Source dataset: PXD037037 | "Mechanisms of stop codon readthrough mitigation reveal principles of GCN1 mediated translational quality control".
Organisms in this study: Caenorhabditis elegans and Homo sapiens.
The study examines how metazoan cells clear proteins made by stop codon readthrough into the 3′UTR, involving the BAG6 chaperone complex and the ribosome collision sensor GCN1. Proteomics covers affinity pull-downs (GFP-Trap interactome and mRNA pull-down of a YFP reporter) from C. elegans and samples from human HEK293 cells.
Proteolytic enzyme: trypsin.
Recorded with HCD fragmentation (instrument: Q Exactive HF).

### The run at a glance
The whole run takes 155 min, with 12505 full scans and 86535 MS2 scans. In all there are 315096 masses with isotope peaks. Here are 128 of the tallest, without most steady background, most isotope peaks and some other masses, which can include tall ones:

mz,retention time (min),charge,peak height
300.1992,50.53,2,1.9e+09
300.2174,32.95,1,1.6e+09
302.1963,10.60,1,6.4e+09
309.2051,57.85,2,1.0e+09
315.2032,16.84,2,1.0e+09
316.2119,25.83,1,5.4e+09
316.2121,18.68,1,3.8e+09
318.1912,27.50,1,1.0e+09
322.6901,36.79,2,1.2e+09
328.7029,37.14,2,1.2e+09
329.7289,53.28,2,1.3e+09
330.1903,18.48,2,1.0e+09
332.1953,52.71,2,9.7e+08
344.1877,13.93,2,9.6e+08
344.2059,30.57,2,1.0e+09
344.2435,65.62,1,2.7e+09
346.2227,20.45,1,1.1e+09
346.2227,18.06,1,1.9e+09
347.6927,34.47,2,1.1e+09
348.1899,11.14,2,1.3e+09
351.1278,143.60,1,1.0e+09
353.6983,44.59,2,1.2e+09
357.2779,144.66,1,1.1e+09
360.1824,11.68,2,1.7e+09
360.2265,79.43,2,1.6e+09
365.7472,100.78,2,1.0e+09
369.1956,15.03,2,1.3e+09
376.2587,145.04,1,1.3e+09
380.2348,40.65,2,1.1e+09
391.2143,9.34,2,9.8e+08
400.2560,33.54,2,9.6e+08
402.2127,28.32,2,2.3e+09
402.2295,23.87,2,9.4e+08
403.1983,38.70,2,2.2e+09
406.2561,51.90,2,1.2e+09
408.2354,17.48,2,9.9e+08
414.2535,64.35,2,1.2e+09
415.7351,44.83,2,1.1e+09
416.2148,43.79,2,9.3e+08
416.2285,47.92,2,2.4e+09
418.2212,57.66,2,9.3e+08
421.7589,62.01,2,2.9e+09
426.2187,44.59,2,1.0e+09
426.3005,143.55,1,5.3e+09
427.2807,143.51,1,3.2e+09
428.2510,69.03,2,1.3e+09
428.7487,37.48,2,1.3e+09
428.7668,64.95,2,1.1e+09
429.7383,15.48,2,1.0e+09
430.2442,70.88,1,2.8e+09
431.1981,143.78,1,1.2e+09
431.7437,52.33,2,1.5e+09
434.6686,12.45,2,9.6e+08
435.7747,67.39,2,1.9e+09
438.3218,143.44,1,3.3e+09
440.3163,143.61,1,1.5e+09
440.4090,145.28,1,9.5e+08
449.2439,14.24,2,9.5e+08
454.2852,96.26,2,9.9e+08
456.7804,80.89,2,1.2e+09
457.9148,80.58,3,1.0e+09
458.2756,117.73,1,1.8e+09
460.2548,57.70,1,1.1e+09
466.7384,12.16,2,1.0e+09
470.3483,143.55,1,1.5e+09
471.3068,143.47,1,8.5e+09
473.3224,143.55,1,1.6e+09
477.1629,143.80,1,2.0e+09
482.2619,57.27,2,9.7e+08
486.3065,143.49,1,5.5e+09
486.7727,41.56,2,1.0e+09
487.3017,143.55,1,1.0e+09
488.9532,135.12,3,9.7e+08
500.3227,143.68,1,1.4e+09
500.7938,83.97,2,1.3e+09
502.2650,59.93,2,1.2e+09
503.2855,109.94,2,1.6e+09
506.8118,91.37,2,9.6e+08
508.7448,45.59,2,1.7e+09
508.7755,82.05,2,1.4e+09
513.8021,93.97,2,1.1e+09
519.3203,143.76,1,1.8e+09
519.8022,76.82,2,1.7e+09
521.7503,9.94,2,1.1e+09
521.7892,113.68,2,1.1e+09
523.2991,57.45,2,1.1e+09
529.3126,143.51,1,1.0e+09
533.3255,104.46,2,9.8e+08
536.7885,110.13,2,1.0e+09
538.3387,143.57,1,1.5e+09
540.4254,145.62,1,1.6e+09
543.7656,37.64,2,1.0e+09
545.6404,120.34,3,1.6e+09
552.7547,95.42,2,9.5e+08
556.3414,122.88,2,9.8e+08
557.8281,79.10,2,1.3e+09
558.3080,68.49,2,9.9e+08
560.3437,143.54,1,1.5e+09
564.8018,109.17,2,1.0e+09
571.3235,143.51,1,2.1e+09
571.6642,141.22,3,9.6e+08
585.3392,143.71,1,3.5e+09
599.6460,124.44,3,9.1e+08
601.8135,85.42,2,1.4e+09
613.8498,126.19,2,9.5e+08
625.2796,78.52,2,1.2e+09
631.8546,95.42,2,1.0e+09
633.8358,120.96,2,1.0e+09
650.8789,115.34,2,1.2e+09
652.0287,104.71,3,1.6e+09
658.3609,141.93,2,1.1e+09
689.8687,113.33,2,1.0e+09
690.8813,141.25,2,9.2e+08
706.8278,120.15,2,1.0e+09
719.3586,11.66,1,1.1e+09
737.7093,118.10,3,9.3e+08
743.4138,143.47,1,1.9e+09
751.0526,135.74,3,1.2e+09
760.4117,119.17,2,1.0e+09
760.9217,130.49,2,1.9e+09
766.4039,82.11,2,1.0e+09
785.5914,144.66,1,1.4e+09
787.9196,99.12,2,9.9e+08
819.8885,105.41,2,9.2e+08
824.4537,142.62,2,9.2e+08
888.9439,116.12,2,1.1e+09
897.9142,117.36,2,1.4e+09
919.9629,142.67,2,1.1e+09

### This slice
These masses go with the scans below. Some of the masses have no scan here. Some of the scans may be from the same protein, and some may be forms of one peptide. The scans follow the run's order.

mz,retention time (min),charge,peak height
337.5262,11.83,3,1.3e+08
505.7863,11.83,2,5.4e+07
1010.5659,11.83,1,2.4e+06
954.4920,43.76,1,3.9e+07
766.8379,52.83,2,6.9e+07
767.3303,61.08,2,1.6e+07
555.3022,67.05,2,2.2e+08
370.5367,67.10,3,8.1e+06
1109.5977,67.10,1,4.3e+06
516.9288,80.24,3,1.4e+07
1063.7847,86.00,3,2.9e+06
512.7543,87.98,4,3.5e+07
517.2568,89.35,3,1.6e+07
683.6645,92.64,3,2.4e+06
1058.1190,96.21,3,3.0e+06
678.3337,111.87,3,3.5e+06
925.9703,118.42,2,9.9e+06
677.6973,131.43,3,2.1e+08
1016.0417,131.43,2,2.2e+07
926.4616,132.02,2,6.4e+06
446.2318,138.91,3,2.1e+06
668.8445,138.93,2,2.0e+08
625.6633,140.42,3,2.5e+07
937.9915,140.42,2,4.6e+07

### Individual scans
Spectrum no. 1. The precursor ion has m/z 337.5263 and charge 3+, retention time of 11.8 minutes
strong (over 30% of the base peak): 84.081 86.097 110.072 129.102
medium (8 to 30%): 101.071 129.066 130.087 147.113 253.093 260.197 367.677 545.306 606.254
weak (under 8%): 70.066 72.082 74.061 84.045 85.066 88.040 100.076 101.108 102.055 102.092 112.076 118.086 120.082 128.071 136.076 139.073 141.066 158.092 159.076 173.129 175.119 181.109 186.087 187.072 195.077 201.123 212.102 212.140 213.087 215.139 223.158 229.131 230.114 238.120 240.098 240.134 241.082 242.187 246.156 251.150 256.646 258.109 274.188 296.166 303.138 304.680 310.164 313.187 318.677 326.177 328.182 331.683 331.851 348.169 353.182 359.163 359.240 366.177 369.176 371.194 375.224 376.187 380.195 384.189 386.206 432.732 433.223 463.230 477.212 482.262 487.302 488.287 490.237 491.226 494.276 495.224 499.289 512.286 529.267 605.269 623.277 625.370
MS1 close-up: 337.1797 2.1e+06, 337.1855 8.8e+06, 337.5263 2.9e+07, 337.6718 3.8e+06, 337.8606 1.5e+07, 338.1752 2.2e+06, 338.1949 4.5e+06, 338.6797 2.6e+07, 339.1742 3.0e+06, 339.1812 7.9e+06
Candidate sequences:
1. KQELHDLK (confidence 99%)
Assigned peaks: 74.06 y1^2, 84.05 E-H2O immonium, 84.08 K-NH3 immonium, 86.10 L/I immonium, 88.04 D immonium, 101.07 Q immonium, 101.11 a1, 102.06 E immonium, 110.07 H immonium, 129.10 y1-H2O, 130.09 y1-NH3, 147.11 y1, 240.13 b2-NH3, 242.19 y2-H2O, 256.65 y4^2, 260.20 y2, 310.16 b5-NH3^2, 313.19 y5^2, 318.68 b5^2, 331.85 prec-NH3^3, 353.18 internal QEL-H2O, 366.18 internal LHD, 367.68 b6-NH3^2, 369.18 b3-NH3, 371.19 internal QEL, 375.22 y3, 376.19 b6^2, 380.20 internal ELH, 386.21 b3, 432.73 b7^2, 433.22 y7-NH3^2, 482.26 b4-NH3, 494.28 y4-H2O, 495.22 internal ELHD, 499.29 b4, 512.29 y4, 625.37 y5

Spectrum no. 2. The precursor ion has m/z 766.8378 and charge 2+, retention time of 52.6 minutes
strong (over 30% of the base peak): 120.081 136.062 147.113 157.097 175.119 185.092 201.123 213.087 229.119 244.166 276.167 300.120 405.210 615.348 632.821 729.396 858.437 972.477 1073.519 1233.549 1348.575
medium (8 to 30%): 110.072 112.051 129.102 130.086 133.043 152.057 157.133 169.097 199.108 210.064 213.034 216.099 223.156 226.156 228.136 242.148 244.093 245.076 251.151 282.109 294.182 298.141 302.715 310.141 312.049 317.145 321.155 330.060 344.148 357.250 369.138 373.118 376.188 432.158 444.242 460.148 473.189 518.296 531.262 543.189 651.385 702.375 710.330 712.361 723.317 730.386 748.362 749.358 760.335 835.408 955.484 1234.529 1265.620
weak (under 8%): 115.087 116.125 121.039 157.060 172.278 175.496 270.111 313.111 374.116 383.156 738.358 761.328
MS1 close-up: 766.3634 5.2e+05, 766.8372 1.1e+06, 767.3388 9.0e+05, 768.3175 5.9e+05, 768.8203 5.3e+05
Candidate sequences:
1. SPDC(cam)TNENPLETR (confidence 99%)
Assigned peaks: 133.04 C(cam) immonium, 157.10 a2, 175.12 y1, 185.09 b2, 213.09 internal PD, 216.10 internal TN, 244.09 internal NE, 276.17 y2, 282.11 b3-H2O, 300.12 b3, 373.12 internal PDC(cam), 405.21 y3, 432.16 a4, 460.15 b4, 518.30 y4, 543.19 b5-H2O, 615.35 y5, 712.36 y6-NH3, 723.32 y12^2, 729.40 y6, 858.44 y7, 972.48 y8, 1073.52 y9, 1233.55 y10, 1348.58 y11

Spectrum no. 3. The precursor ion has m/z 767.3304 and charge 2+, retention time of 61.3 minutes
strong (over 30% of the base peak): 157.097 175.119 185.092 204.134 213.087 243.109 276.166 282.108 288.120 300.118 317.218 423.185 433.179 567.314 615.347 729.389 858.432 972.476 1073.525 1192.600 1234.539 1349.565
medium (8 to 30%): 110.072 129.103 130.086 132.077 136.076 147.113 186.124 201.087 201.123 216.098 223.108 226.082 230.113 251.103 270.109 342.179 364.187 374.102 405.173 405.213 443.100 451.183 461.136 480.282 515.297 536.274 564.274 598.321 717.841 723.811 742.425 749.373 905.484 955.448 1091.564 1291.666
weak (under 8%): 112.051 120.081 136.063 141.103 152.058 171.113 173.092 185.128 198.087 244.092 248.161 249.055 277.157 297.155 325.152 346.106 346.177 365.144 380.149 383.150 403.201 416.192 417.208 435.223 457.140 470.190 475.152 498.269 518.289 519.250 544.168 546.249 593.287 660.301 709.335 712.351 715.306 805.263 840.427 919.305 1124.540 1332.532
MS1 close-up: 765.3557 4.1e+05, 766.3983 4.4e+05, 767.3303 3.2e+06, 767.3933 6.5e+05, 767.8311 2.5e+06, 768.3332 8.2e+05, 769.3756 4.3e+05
Candidate sequences: not identified

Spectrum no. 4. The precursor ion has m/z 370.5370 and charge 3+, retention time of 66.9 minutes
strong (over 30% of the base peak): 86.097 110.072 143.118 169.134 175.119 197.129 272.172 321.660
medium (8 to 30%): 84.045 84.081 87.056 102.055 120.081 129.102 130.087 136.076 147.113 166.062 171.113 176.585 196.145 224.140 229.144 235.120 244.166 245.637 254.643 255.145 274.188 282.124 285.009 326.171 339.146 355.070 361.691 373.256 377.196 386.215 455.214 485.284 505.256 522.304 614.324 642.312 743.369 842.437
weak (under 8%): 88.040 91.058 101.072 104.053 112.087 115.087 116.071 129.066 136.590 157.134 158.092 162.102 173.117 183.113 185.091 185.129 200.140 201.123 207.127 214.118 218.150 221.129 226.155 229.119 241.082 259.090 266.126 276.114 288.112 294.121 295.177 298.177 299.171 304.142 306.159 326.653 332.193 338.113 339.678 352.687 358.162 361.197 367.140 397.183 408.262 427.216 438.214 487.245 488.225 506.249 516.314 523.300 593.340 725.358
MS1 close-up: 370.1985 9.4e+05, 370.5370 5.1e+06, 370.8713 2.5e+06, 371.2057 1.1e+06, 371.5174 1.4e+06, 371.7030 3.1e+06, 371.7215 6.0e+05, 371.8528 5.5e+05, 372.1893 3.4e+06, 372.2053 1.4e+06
Candidate sequences:
1. GIPVEEVNPR (confidence 99%)
Assigned peaks: 84.05 E-H2O immonium, 86.10 L/I immonium, 87.06 N immonium, 102.06 E immonium, 112.09 R-NH3 immonium, 136.59 y2^2, 143.12 a2, 158.09 y1-NH3, 171.11 b2, 175.12 y1, 255.15 y2-NH3, 272.17 y2, 326.17 internal PVE, 358.16 internal VEE, 386.22 y3, 455.21 internal PVEE, 485.28 y4, 614.32 y5, 725.36 y6-H2O, 743.37 y6, 842.44 y7

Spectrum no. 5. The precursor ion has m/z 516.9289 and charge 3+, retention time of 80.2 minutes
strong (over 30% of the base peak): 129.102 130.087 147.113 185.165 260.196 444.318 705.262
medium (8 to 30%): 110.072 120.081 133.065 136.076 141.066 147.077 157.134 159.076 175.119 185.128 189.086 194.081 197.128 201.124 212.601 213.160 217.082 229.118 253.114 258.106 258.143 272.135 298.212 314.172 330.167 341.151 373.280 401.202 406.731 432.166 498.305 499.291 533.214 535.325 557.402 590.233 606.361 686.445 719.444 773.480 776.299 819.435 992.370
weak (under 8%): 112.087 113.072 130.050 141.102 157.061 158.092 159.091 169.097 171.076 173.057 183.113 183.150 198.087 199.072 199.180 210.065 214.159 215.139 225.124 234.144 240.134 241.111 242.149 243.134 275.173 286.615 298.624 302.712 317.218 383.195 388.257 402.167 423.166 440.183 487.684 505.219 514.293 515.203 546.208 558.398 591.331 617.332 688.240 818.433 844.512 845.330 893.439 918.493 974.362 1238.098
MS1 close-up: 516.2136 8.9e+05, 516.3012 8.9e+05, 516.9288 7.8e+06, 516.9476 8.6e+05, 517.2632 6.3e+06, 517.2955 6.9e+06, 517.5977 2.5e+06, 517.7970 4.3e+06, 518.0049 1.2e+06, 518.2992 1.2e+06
Candidate sequences:
1. RDC(cam)TGDASEIALLK (confidence 99%)
Assigned peaks: 112.09 R-NH3 immonium, 129.10 y1-H2O, 130.09 y1-NH3, 147.11 y1, 258.11 b4-H2O^2, 260.20 y2, 272.14 b2, 286.62 b5-H2O^2, 298.21 internal IAL, 314.17 internal EIA, 330.17 internal SEI, 373.28 y3, 401.20 internal ASEI, 423.17 b8-H2O^2, 432.17 b3, 444.32 y4, 487.68 b9-H2O^2, 505.22 a4, 515.20 b4-H2O, 533.21 b4, 557.40 y5, 590.23 b5, 686.45 y6, 688.24 b6-NH3, 705.26 b6, 773.48 y7, 776.30 b7, 844.51 y8, 974.36 b9-H2O, 992.37 b9

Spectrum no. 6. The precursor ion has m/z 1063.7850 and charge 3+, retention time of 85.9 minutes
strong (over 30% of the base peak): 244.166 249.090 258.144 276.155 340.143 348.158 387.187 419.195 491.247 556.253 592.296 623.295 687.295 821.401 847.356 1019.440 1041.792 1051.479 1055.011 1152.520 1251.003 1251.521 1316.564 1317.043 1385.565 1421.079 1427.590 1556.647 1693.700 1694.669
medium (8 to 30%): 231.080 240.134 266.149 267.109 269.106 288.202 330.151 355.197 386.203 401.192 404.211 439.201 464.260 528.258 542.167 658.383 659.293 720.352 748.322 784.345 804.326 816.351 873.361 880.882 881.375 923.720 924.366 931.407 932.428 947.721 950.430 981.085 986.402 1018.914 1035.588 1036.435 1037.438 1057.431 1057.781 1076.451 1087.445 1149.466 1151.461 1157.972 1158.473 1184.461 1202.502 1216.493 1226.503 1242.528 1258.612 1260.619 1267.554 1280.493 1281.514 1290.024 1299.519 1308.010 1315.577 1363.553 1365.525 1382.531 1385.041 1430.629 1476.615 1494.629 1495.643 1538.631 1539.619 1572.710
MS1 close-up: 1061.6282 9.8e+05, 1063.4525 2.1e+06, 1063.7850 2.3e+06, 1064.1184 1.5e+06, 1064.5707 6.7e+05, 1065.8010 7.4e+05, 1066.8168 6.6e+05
Candidate sequences:
1. M(ox)TVAHMWYDETIHEC(cam)DTTETQTSQEK via the M+2 peak (confidence 99%)
Assigned peaks: 231.08 b2-H2O, 249.09 b2, 258.14 y2-H2O, 267.11 internal HE, 269.11 internal HM, 276.16 y2, 330.15 b3-H2O, 340.14 internal AHM, 348.16 b3, 355.20 b4-CH4SO, 386.20 y3-H2O, 387.19 y3-NH3, 401.19 b4-H2O, 404.21 y3, 419.20 b4, 491.25 y4, 528.26 a5, 542.17 internal HEC(cam)D, 556.25 b5, 592.30 y5, 623.30 b6-CH4SO, 687.30 b6, 720.35 y6, 816.35 b13^2, 821.40 y7, 847.36 y14^2, 873.36 b7, 880.88 b14^2, 932.43 y8-H2O, 950.43 y8, 1036.44 b8, 1037.44 b8 M+1, 1051.48 y9, 1057.43 prec-NH3^3, 1076.45 y18^2, 1149.47 y19-NH3^2, 1151.46 b9, 1152.52 y10, 1157.97 y19^2, 1158.47 y19^2 M+1, 1242.53 y20-NH3^2, 1251.00 y20^2, 1267.55 y11, 1280.49 b10, 1290.02 b21-NH3^2, 1308.01 y21-NH3^2, 1316.56 y21^2, 1363.55 b11-H2O, 1427.59 y12, 1430.63 b12-CH4SO, 1476.62 b12-H2O, 1494.63 b12, 1495.64 b12 M+1, 1538.63 y13-H2O, 1539.62 y13-NH3, 1556.65 y13, 1693.70 y14

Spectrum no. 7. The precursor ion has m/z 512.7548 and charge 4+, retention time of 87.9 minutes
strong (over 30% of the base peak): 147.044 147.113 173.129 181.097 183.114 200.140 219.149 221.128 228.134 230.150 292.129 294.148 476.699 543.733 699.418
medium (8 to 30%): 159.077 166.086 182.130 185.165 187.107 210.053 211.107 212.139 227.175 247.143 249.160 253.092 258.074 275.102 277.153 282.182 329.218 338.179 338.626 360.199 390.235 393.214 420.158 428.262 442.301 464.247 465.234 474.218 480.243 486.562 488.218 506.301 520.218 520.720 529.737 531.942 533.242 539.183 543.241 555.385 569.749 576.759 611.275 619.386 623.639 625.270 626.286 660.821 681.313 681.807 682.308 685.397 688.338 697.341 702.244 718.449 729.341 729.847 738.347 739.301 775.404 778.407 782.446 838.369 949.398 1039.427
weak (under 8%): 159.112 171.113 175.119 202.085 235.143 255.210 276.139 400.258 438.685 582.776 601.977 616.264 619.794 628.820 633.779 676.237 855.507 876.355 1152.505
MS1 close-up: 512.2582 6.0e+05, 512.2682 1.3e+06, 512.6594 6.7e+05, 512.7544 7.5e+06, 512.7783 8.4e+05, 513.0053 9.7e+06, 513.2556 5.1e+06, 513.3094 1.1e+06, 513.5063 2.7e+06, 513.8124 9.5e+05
Candidate sequences:
1. YQVSIHDNGDHYLLVM(ox)K (confidence 99%)
Assigned peaks: 147.11 y1, 230.15 y2-CH4SO, 275.10 b2-NH3, 276.14 y2-H2O, 292.13 b2, 294.15 y2, 329.22 y3-CH4SO, 393.21 y3, 442.30 y4-CH4SO, 486.56 y12^3, 506.30 y4, 555.39 y5-CH4SO, 619.39 y5, 625.27 b11-NH3^2, 628.82 y11-CH4SO^2, 633.78 b11^2, 660.82 y11^2, 718.45 y6-CH4SO, 729.34 y12^2, 729.85 y12^2 M+1, 782.45 y6, 855.51 y7-CH4SO

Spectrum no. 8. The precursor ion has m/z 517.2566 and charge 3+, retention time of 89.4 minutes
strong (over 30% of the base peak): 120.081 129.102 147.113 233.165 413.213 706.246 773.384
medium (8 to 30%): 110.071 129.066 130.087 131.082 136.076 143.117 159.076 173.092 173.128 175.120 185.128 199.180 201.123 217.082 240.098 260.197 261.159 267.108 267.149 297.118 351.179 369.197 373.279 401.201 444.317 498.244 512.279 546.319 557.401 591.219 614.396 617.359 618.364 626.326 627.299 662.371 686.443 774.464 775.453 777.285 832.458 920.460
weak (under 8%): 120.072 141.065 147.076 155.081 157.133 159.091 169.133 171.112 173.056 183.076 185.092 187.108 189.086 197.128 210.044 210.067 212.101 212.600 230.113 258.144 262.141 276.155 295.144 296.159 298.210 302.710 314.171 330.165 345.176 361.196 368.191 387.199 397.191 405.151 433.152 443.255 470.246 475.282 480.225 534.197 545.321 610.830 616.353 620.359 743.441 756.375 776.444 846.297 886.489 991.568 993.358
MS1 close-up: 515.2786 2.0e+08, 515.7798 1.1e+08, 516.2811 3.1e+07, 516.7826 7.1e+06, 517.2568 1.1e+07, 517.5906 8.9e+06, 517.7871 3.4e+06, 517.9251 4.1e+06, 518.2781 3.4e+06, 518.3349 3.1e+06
Candidate sequences: none found

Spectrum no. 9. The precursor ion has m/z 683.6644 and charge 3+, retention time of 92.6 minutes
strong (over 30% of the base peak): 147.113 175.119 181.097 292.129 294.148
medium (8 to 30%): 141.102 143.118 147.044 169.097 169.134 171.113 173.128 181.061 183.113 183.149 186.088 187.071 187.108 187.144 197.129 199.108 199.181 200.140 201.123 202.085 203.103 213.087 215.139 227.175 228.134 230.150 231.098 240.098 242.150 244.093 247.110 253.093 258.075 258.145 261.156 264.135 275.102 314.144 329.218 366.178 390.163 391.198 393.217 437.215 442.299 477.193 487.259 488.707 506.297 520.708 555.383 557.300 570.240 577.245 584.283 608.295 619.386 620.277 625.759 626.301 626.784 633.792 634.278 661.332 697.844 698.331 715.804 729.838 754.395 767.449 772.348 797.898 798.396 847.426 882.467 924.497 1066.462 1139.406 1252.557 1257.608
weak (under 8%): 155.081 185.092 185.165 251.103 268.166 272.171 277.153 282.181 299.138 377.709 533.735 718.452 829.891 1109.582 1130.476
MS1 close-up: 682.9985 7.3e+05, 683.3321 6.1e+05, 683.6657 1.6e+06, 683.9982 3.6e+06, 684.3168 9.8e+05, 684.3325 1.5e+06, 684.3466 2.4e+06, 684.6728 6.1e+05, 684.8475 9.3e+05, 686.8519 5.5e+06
Compared with scan 7, this peptide measures about 0.98 Da heavier. The peaks in common include scan 7's b2, y1, y2, y3, y4 and y5. Shifted by that mass, divided by the ion's charge: that scan's b11^2 to 634.28, y12^2 to 729.84.
Candidate sequences:
1. YQVSIHDN(deam)GDHYLLVM(ox)K (confidence 85%)
Assigned peaks: 147.11 y1, 230.15 y2-CH4SO, 264.14 a2, 275.10 b2-NH3, 292.13 b2, 294.15 y2, 329.22 y3-CH4SO, 366.18 internal IHD, 391.20 b3, 393.22 y3, 442.30 y4-CH4SO, 506.30 y4, 555.38 y5-CH4SO, 619.39 y5, 625.76 b11-NH3^2, 634.28 b11^2, 697.84 y12-CH4SO^2, 715.80 b12^2, 718.45 y6-CH4SO, 729.84 y12^2, 772.35 b13^2, 797.90 y14-CH4SO^2, 798.40 y14-CH4SO^2 M+1, 829.89 y14^2, 1130.48 b10, 1257.61 y11-CH4SO

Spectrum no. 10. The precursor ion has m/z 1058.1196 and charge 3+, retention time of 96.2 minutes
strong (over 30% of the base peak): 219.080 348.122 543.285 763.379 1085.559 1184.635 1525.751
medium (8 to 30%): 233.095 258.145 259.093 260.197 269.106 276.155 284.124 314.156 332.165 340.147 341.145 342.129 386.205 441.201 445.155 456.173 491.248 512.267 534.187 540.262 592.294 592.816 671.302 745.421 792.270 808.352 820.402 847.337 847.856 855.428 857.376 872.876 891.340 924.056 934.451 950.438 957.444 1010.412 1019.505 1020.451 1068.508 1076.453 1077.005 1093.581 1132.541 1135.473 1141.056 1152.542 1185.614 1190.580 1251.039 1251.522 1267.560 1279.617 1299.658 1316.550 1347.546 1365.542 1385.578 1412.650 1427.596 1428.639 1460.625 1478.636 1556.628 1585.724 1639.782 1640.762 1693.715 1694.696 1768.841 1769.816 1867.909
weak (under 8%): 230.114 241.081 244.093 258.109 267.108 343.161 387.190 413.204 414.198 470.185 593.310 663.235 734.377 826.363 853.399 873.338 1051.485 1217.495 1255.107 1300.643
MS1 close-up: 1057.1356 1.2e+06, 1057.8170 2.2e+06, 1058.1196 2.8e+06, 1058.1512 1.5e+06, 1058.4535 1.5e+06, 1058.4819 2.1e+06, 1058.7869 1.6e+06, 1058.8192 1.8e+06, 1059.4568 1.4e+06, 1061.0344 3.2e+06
Candidate sequences:
1. MTVAHMWYDETIHEC(cam)DTTETQTSQEK via the M+1 peak (confidence 99%)
Assigned peaks: 233.10 b2, 258.15 y2-H2O, 276.16 y2, 314.16 b3-H2O, 332.17 b3, 340.15 internal AHM, 386.21 y3-H2O, 387.19 y3-NH3, 491.25 y4, 512.27 a5, 540.26 b5, 592.29 y5, 671.30 b6, 808.35 b13^2, 847.34 y14^2, 857.38 b7, 872.88 b14^2, 950.44 y8, 1010.41 b16^2, 1020.45 b8, 1051.49 y9, 1076.45 y18^2, 1135.47 b9, 1152.54 y10, 1217.50 b20-H2O^2, 1251.04 y20^2, 1267.56 y11, 1316.55 y21^2, 1347.55 b11-H2O, 1365.54 b11, 1427.60 y12, 1460.63 b12-H2O, 1478.64 b12, 1556.63 y13, 1693.72 y14

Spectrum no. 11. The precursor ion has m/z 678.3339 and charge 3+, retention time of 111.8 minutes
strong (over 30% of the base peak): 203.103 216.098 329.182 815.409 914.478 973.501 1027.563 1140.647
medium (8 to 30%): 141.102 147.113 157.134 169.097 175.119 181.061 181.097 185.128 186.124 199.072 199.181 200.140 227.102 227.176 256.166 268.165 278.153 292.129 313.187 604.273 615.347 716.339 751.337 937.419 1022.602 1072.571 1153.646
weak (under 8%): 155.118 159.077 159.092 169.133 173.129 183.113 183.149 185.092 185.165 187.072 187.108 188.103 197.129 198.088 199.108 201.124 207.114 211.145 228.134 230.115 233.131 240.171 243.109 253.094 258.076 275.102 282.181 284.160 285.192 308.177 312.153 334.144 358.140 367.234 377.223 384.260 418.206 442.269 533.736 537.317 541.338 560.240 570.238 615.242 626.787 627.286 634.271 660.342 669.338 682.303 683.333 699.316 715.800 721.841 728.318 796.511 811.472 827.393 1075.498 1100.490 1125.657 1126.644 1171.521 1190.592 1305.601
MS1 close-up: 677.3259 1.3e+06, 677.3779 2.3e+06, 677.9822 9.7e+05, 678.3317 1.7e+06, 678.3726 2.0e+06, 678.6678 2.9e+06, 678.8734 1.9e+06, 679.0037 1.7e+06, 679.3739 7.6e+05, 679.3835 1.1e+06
Relative to scan 9, the neutral mass is about 15.99 Da lighter. The peaks in common include that scan's b2, b11^2, b12^2 and y1. Moved by the same mass, divided by the ion's charge: that scan's y2 to 278.15, y3 to 377.22, y12^2 to 721.84.
Candidate sequences:
1. YQVSIHDN(deam)GDHYLLVMK (confidence 75%)
Assigned peaks: 147.11 y1, 275.10 b2-NH3, 278.15 y2, 292.13 b2, 377.22 y3, 634.27 b11^2, 715.80 b12^2, 721.84 y12^2, 1190.59 y10

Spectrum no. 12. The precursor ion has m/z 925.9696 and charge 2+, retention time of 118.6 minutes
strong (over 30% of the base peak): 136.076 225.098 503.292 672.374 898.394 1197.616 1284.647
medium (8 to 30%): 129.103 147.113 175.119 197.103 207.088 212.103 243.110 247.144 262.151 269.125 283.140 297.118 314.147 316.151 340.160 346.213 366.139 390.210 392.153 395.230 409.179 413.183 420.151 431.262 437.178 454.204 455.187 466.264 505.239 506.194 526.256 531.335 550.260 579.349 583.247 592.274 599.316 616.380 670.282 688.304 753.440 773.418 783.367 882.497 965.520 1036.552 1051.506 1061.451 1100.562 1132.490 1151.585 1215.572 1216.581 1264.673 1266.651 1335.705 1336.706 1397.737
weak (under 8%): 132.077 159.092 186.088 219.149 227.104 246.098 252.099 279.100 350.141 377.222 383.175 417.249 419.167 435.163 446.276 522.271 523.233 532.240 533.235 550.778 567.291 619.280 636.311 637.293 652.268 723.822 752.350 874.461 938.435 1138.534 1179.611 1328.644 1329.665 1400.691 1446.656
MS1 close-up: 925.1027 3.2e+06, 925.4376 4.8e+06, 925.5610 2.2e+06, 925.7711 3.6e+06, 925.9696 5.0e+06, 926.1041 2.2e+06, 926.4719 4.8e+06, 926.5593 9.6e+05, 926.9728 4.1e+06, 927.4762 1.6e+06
Candidate sequences:
1. NGPNALSPPETTPEWIK (confidence 99%)
Assigned peaks: 129.10 y1-H2O, 147.11 y1, 159.09 W immonium, 252.10 b3-NH3, 269.13 b3, 283.14 internal PNA, 340.16 internal GPNA, 366.14 b4-NH3, 395.23 internal LSPP, 413.18 internal PEW, 437.18 b5-NH3, 446.28 y3, 454.20 b5, 550.26 b6-NH3, 550.78 y9^2, 567.29 b6, 599.32 y10^2, 636.31 b7-H2O, 637.29 b7-NH3, 672.37 y5, 773.42 y6, 874.46 y7, 1100.56 y9, 1179.61 y10-H2O, 1197.62 y10, 1266.65 y11-H2O, 1284.65 y11, 1397.74 y12
Another precursor seems to contribute: HSTEQSLDYANQAIDAM(ox)EHILQSR, 3+, precursor 925.10. Ions: 175.12 y1, 225.10 b2, 262.15 y2, 390.21 y3, 455.19 b4, 503.29 y4, 583.25 b5, 616.38 y5, 670.28 b6, 753.44 y6, 783.37 b7, 898.39 b8, 1061.45 b9, 1132.49 b10, 1215.57 y10

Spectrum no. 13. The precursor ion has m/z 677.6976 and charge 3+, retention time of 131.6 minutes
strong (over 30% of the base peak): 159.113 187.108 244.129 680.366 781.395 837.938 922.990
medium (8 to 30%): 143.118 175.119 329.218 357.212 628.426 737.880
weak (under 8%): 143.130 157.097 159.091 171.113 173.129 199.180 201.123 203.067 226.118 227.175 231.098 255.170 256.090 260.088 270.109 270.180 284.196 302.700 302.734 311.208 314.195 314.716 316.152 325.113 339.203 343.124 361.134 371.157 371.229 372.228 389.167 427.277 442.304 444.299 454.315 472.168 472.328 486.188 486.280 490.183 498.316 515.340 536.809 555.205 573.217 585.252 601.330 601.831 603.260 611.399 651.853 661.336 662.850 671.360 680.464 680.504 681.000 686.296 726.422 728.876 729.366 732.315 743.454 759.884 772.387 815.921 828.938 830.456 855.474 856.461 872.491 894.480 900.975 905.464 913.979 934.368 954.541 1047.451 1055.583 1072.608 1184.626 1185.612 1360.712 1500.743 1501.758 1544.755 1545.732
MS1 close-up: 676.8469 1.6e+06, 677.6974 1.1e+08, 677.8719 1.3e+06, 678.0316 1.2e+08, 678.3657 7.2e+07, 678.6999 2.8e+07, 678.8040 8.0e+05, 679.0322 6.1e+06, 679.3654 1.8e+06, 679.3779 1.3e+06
Candidate sequences:
1. SVGIISDGTETVEDIAIRR (confidence 99%)
Assigned peaks: 143.12 internal GI-CO, 157.10 internal VG, 159.11 a2, 171.11 internal GI, 173.13 internal IS-CO, 175.12 y1, 187.11 b2, 199.18 internal II-CO, 201.12 internal IS, 203.07 internal SD, 226.12 b3-H2O, 227.18 internal II, 231.10 internal TE, 244.13 b3, 260.09 internal SDG, 270.18 internal VGI, 284.20 internal GII, 314.20 y2-NH3, 314.72 y5^2, 316.15 internal ISD, 329.22 a4, 339.20 b4-H2O, 357.21 b4, 361.13 internal SDGT, 371.23 internal GIIS, 372.23 y6^2, 389.17 internal GTET, 427.28 y3-NH3, 444.30 y3, 454.32 internal IAIR, 486.28 y8^2, 498.32 y4-NH3, 515.34 y4, 536.81 y9^2, 601.33 y10^2, 601.83 y10^2 M+1, 611.40 y5-NH3, 628.43 y5, 651.85 y11^2, 671.36 y12-H2O^2, 680.37 y12^2, 726.42 y6-NH3, 728.88 y13-H2O^2, 737.88 y13^2, 743.45 y6, 772.39 y14-H2O^2, 781.40 y14^2, 828.94 y15-H2O^2, 837.94 y15^2, 855.47 y7-NH3, 872.49 y7, 894.48 y16^2, 913.98 y17-H2O^2, 922.99 y17^2, 954.54 y8-NH3, 1055.58 y9-NH3, 1072.61 y9, 1184.63 y10-NH3, 1544.76 y14-NH3

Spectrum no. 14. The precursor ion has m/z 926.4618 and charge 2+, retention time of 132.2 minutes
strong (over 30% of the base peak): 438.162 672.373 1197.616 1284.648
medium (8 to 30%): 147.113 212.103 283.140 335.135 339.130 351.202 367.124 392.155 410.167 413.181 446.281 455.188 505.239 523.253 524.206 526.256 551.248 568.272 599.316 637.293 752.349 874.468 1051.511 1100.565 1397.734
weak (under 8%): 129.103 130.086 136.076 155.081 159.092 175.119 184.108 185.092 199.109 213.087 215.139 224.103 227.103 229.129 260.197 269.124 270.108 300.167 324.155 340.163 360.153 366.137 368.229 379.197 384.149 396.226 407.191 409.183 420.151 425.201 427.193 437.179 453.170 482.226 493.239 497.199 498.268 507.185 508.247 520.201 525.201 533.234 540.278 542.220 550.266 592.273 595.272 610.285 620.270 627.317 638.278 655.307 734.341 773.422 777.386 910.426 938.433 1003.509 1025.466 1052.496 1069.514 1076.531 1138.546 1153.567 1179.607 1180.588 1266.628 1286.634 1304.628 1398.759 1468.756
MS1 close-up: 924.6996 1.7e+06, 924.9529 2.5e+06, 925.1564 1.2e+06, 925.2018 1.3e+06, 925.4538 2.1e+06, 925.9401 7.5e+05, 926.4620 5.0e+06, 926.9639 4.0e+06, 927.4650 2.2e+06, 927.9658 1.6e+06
Against scan 12, the neutral mass is about 0.98 Da heavier. Shared peaks include scan 12's y5, y6, y7, y9, y10, y10^2, y11 and y12. Moved by the same mass: that scan's b3 to 270.11, b5 to 455.19, b6 to 568.27.
Candidate sequences:
1. N(deam)GPNALSPPETTPEWIK (confidence 70%)
2. NGPN(deam)ALSPPETTPEWIK (confidence 25%)
These differ only in where the modification sits.
Assigned peaks for the leading candidate: 129.10 y1-H2O, 130.09 y1-NH3, 147.11 y1, 155.08 internal GP, 159.09 W immonium, 184.11 internal PN-CO, 185.09 internal SP, 199.11 internal TP, 212.10 internal PN, 227.10 internal PE, 260.20 y2, 269.12 internal GPN, 270.11 b3, 283.14 internal PNA, 324.16 internal PPE, 340.16 internal GPNA, 366.14 b4-H2O, 367.12 b4-NH3, 384.15 b4, 396.23 internal PNAL, 413.18 internal PEW, 425.20 internal PPET, 427.19 a5, 437.18 b5-H2O, 438.16 b5-NH3, 446.28 y3, 455.19 b5, 540.28 a6, 550.27 b6-H2O, 551.25 b6-NH3, 568.27 b6, 599.32 y10^2, 637.29 b7-H2O, 638.28 b7-NH3, 655.31 b7, 672.37 y5, 734.34 b8-H2O, 752.35 b8, 773.42 y6, 874.47 y7, 1003.51 y8, 1100.57 y9, 1179.61 y10-H2O, 1180.59 y10-NH3, 1197.62 y10, 1266.63 y11-H2O, 1284.65 y11, 1397.73 y12, 1468.76 y13

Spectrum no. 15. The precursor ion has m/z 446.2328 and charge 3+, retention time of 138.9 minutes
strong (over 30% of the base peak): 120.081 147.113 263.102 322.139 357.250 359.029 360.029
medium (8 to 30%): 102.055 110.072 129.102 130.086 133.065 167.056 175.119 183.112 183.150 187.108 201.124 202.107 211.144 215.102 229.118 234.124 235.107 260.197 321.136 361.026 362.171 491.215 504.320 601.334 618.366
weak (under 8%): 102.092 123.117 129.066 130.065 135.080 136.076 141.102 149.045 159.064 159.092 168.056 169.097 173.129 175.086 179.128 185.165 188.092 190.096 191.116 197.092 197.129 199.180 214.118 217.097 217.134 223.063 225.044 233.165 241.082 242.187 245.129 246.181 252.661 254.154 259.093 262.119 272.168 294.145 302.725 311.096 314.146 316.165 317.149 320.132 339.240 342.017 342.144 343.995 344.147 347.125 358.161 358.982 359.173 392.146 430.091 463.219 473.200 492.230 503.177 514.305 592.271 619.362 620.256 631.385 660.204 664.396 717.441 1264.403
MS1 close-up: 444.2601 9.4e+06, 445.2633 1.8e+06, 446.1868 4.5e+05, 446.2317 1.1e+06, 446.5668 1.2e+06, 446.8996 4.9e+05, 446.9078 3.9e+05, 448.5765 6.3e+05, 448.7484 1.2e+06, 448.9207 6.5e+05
Candidate sequences:
1. FDVEEVNFPLK (confidence 99%)
Assigned peaks: 102.06 E immonium, 120.08 F immonium, 129.10 y1-H2O, 130.09 y1-NH3, 147.11 y1, 179.13 y3^2, 235.11 a2, 242.19 y2-H2O, 252.66 y4^2, 260.20 y2, 263.10 b2, 339.24 y3-H2O, 344.15 internal DVE, 357.25 y3, 358.16 internal VEE, 359.17 internal NFP, 362.17 b3, 463.22 a4, 473.20 b4-H2O, 491.22 b4, 504.32 y4, 601.33 y5-NH3, 618.37 y5, 620.26 b5

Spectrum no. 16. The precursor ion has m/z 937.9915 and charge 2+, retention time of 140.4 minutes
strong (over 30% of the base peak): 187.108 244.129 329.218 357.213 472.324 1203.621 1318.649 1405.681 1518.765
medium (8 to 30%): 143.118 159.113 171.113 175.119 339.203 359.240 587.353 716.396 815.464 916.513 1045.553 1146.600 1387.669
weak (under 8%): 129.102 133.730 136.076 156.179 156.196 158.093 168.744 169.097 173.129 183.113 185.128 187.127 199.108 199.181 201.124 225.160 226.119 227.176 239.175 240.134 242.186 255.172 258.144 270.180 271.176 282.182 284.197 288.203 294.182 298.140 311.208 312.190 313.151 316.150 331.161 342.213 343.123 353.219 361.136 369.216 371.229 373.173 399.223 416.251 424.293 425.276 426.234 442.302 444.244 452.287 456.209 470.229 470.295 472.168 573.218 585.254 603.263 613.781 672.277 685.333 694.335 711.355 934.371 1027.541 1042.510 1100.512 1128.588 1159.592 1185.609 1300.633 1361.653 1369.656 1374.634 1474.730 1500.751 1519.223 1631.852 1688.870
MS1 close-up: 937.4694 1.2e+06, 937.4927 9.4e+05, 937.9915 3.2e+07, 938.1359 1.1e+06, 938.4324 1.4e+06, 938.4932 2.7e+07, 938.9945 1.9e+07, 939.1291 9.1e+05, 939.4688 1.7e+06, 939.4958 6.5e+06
Compared with scan 13, the neutral mass is about 156.10 Da lighter. Shared peaks include that scan's b2, b3, b4 and y1. Moved by the same mass: scan 13's y3 to 288.20 (y2 here), y4 to 359.24 (y3 here), y5 to 472.32 (y4 here), y6 to 587.35 (y5 here), y7 to 716.40 (y6 here).
Candidate sequences:
1. SVGIISDGTETVEDIAIR (confidence 99%)
Assigned peaks: 143.12 internal GI-CO, 158.09 y1-NH3, 159.11 a2, 169.10 b2-H2O, 171.11 internal GI, 173.13 internal IS-CO, 175.12 y1, 183.11 internal IS-H2O, 185.13 internal IA, 187.11 b2, 199.18 internal II-CO, 201.12 internal IS, 226.12 b3-H2O, 227.18 internal II, 244.13 b3, 270.18 internal VGI, 271.18 y2-NH3, 284.20 internal GII, 288.20 y2, 298.14 internal ISD-H2O, 316.15 internal ISD, 329.22 a4, 339.20 b4-H2O, 342.21 y3-NH3, 357.21 b4, 359.24 y3, 361.14 internal SDGT, 371.23 internal GIIS, 373.17 internal ISDG, 442.30 a5, 452.29 b5-H2O, 470.30 b5, 472.32 y4, 587.35 y5, 694.34 y13-H2O^2, 716.40 y6, 815.46 y7, 916.51 y8, 1027.54 y9-H2O, 1042.51 b11-H2O, 1045.55 y9, 1128.59 y10-H2O, 1146.60 y10, 1159.59 b12, 1185.61 y11-H2O, 1203.62 y11, 1300.63 y12-H2O, 1318.65 y12, 1387.67 y13-H2O, 1405.68 y13, 1500.75 y14-H2O, 1518.77 y14, 1631.85 y15, 1688.87 y16

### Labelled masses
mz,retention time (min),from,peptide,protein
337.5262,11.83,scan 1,KQELHDLK,eat-6
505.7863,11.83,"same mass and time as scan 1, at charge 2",KQELHDLK,eat-6
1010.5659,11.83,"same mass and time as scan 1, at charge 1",KQELHDLK,eat-6
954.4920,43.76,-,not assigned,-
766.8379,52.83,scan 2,SPDC(cam)TNENPLETR,eat-6
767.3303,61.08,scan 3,not assigned,-
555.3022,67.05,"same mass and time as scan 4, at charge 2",GIPVEEVNPR,eat-6
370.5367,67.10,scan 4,GIPVEEVNPR,eat-6
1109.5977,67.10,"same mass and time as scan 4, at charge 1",GIPVEEVNPR,eat-6
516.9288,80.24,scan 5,RDC(cam)TGDASEIALLK,eat-6
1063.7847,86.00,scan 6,M(ox)TVAHMWYDETIHEC(cam)DTTETQTSQEK via the M+2 peak,eat-6
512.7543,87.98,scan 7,YQVSIHDNGDHYLLVM(ox)K,eat-6
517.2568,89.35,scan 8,not assigned,-
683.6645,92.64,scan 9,YQVSIHDN(deam)GDHYLLVM(ox)K,eat-6
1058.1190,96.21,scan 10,MTVAHMWYDETIHEC(cam)DTTETQTSQEK via the M+1 peak,eat-6
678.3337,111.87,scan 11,YQVSIHDN(deam)GDHYLLVMK (uncertain),"eat-6, if the peptide is right"
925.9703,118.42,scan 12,NGPNALSPPETTPEWIK,eat-6
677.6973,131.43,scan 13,SVGIISDGTETVEDIAIRR,eat-6
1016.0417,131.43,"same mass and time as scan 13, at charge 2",SVGIISDGTETVEDIAIRR,eat-6
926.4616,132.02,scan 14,N(deam)GPNALSPPETTPEWIK (site uncertain),eat-6
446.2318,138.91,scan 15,FDVEEVNFPLK,eat-6
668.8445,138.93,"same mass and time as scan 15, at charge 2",FDVEEVNFPLK,eat-6
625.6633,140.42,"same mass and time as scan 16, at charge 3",SVGIISDGTETVEDIAIR,eat-6
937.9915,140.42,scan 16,SVGIISDGTETVEDIAIR,eat-6

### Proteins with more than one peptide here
- Scans 1, 2, 4, 5, 6, 7, 9, 10, 12, 13, 14, 15 and 16: 10 peptides of Sodium/potassium-transporting ATPase subunit alpha (eat-6, P90735). These scans cover residues 7-14, 53-69, 206-218, 364-389, 422-435, 465-481, 544-554 and 603-631 of its 996 residues. Scan 11 may belong here too.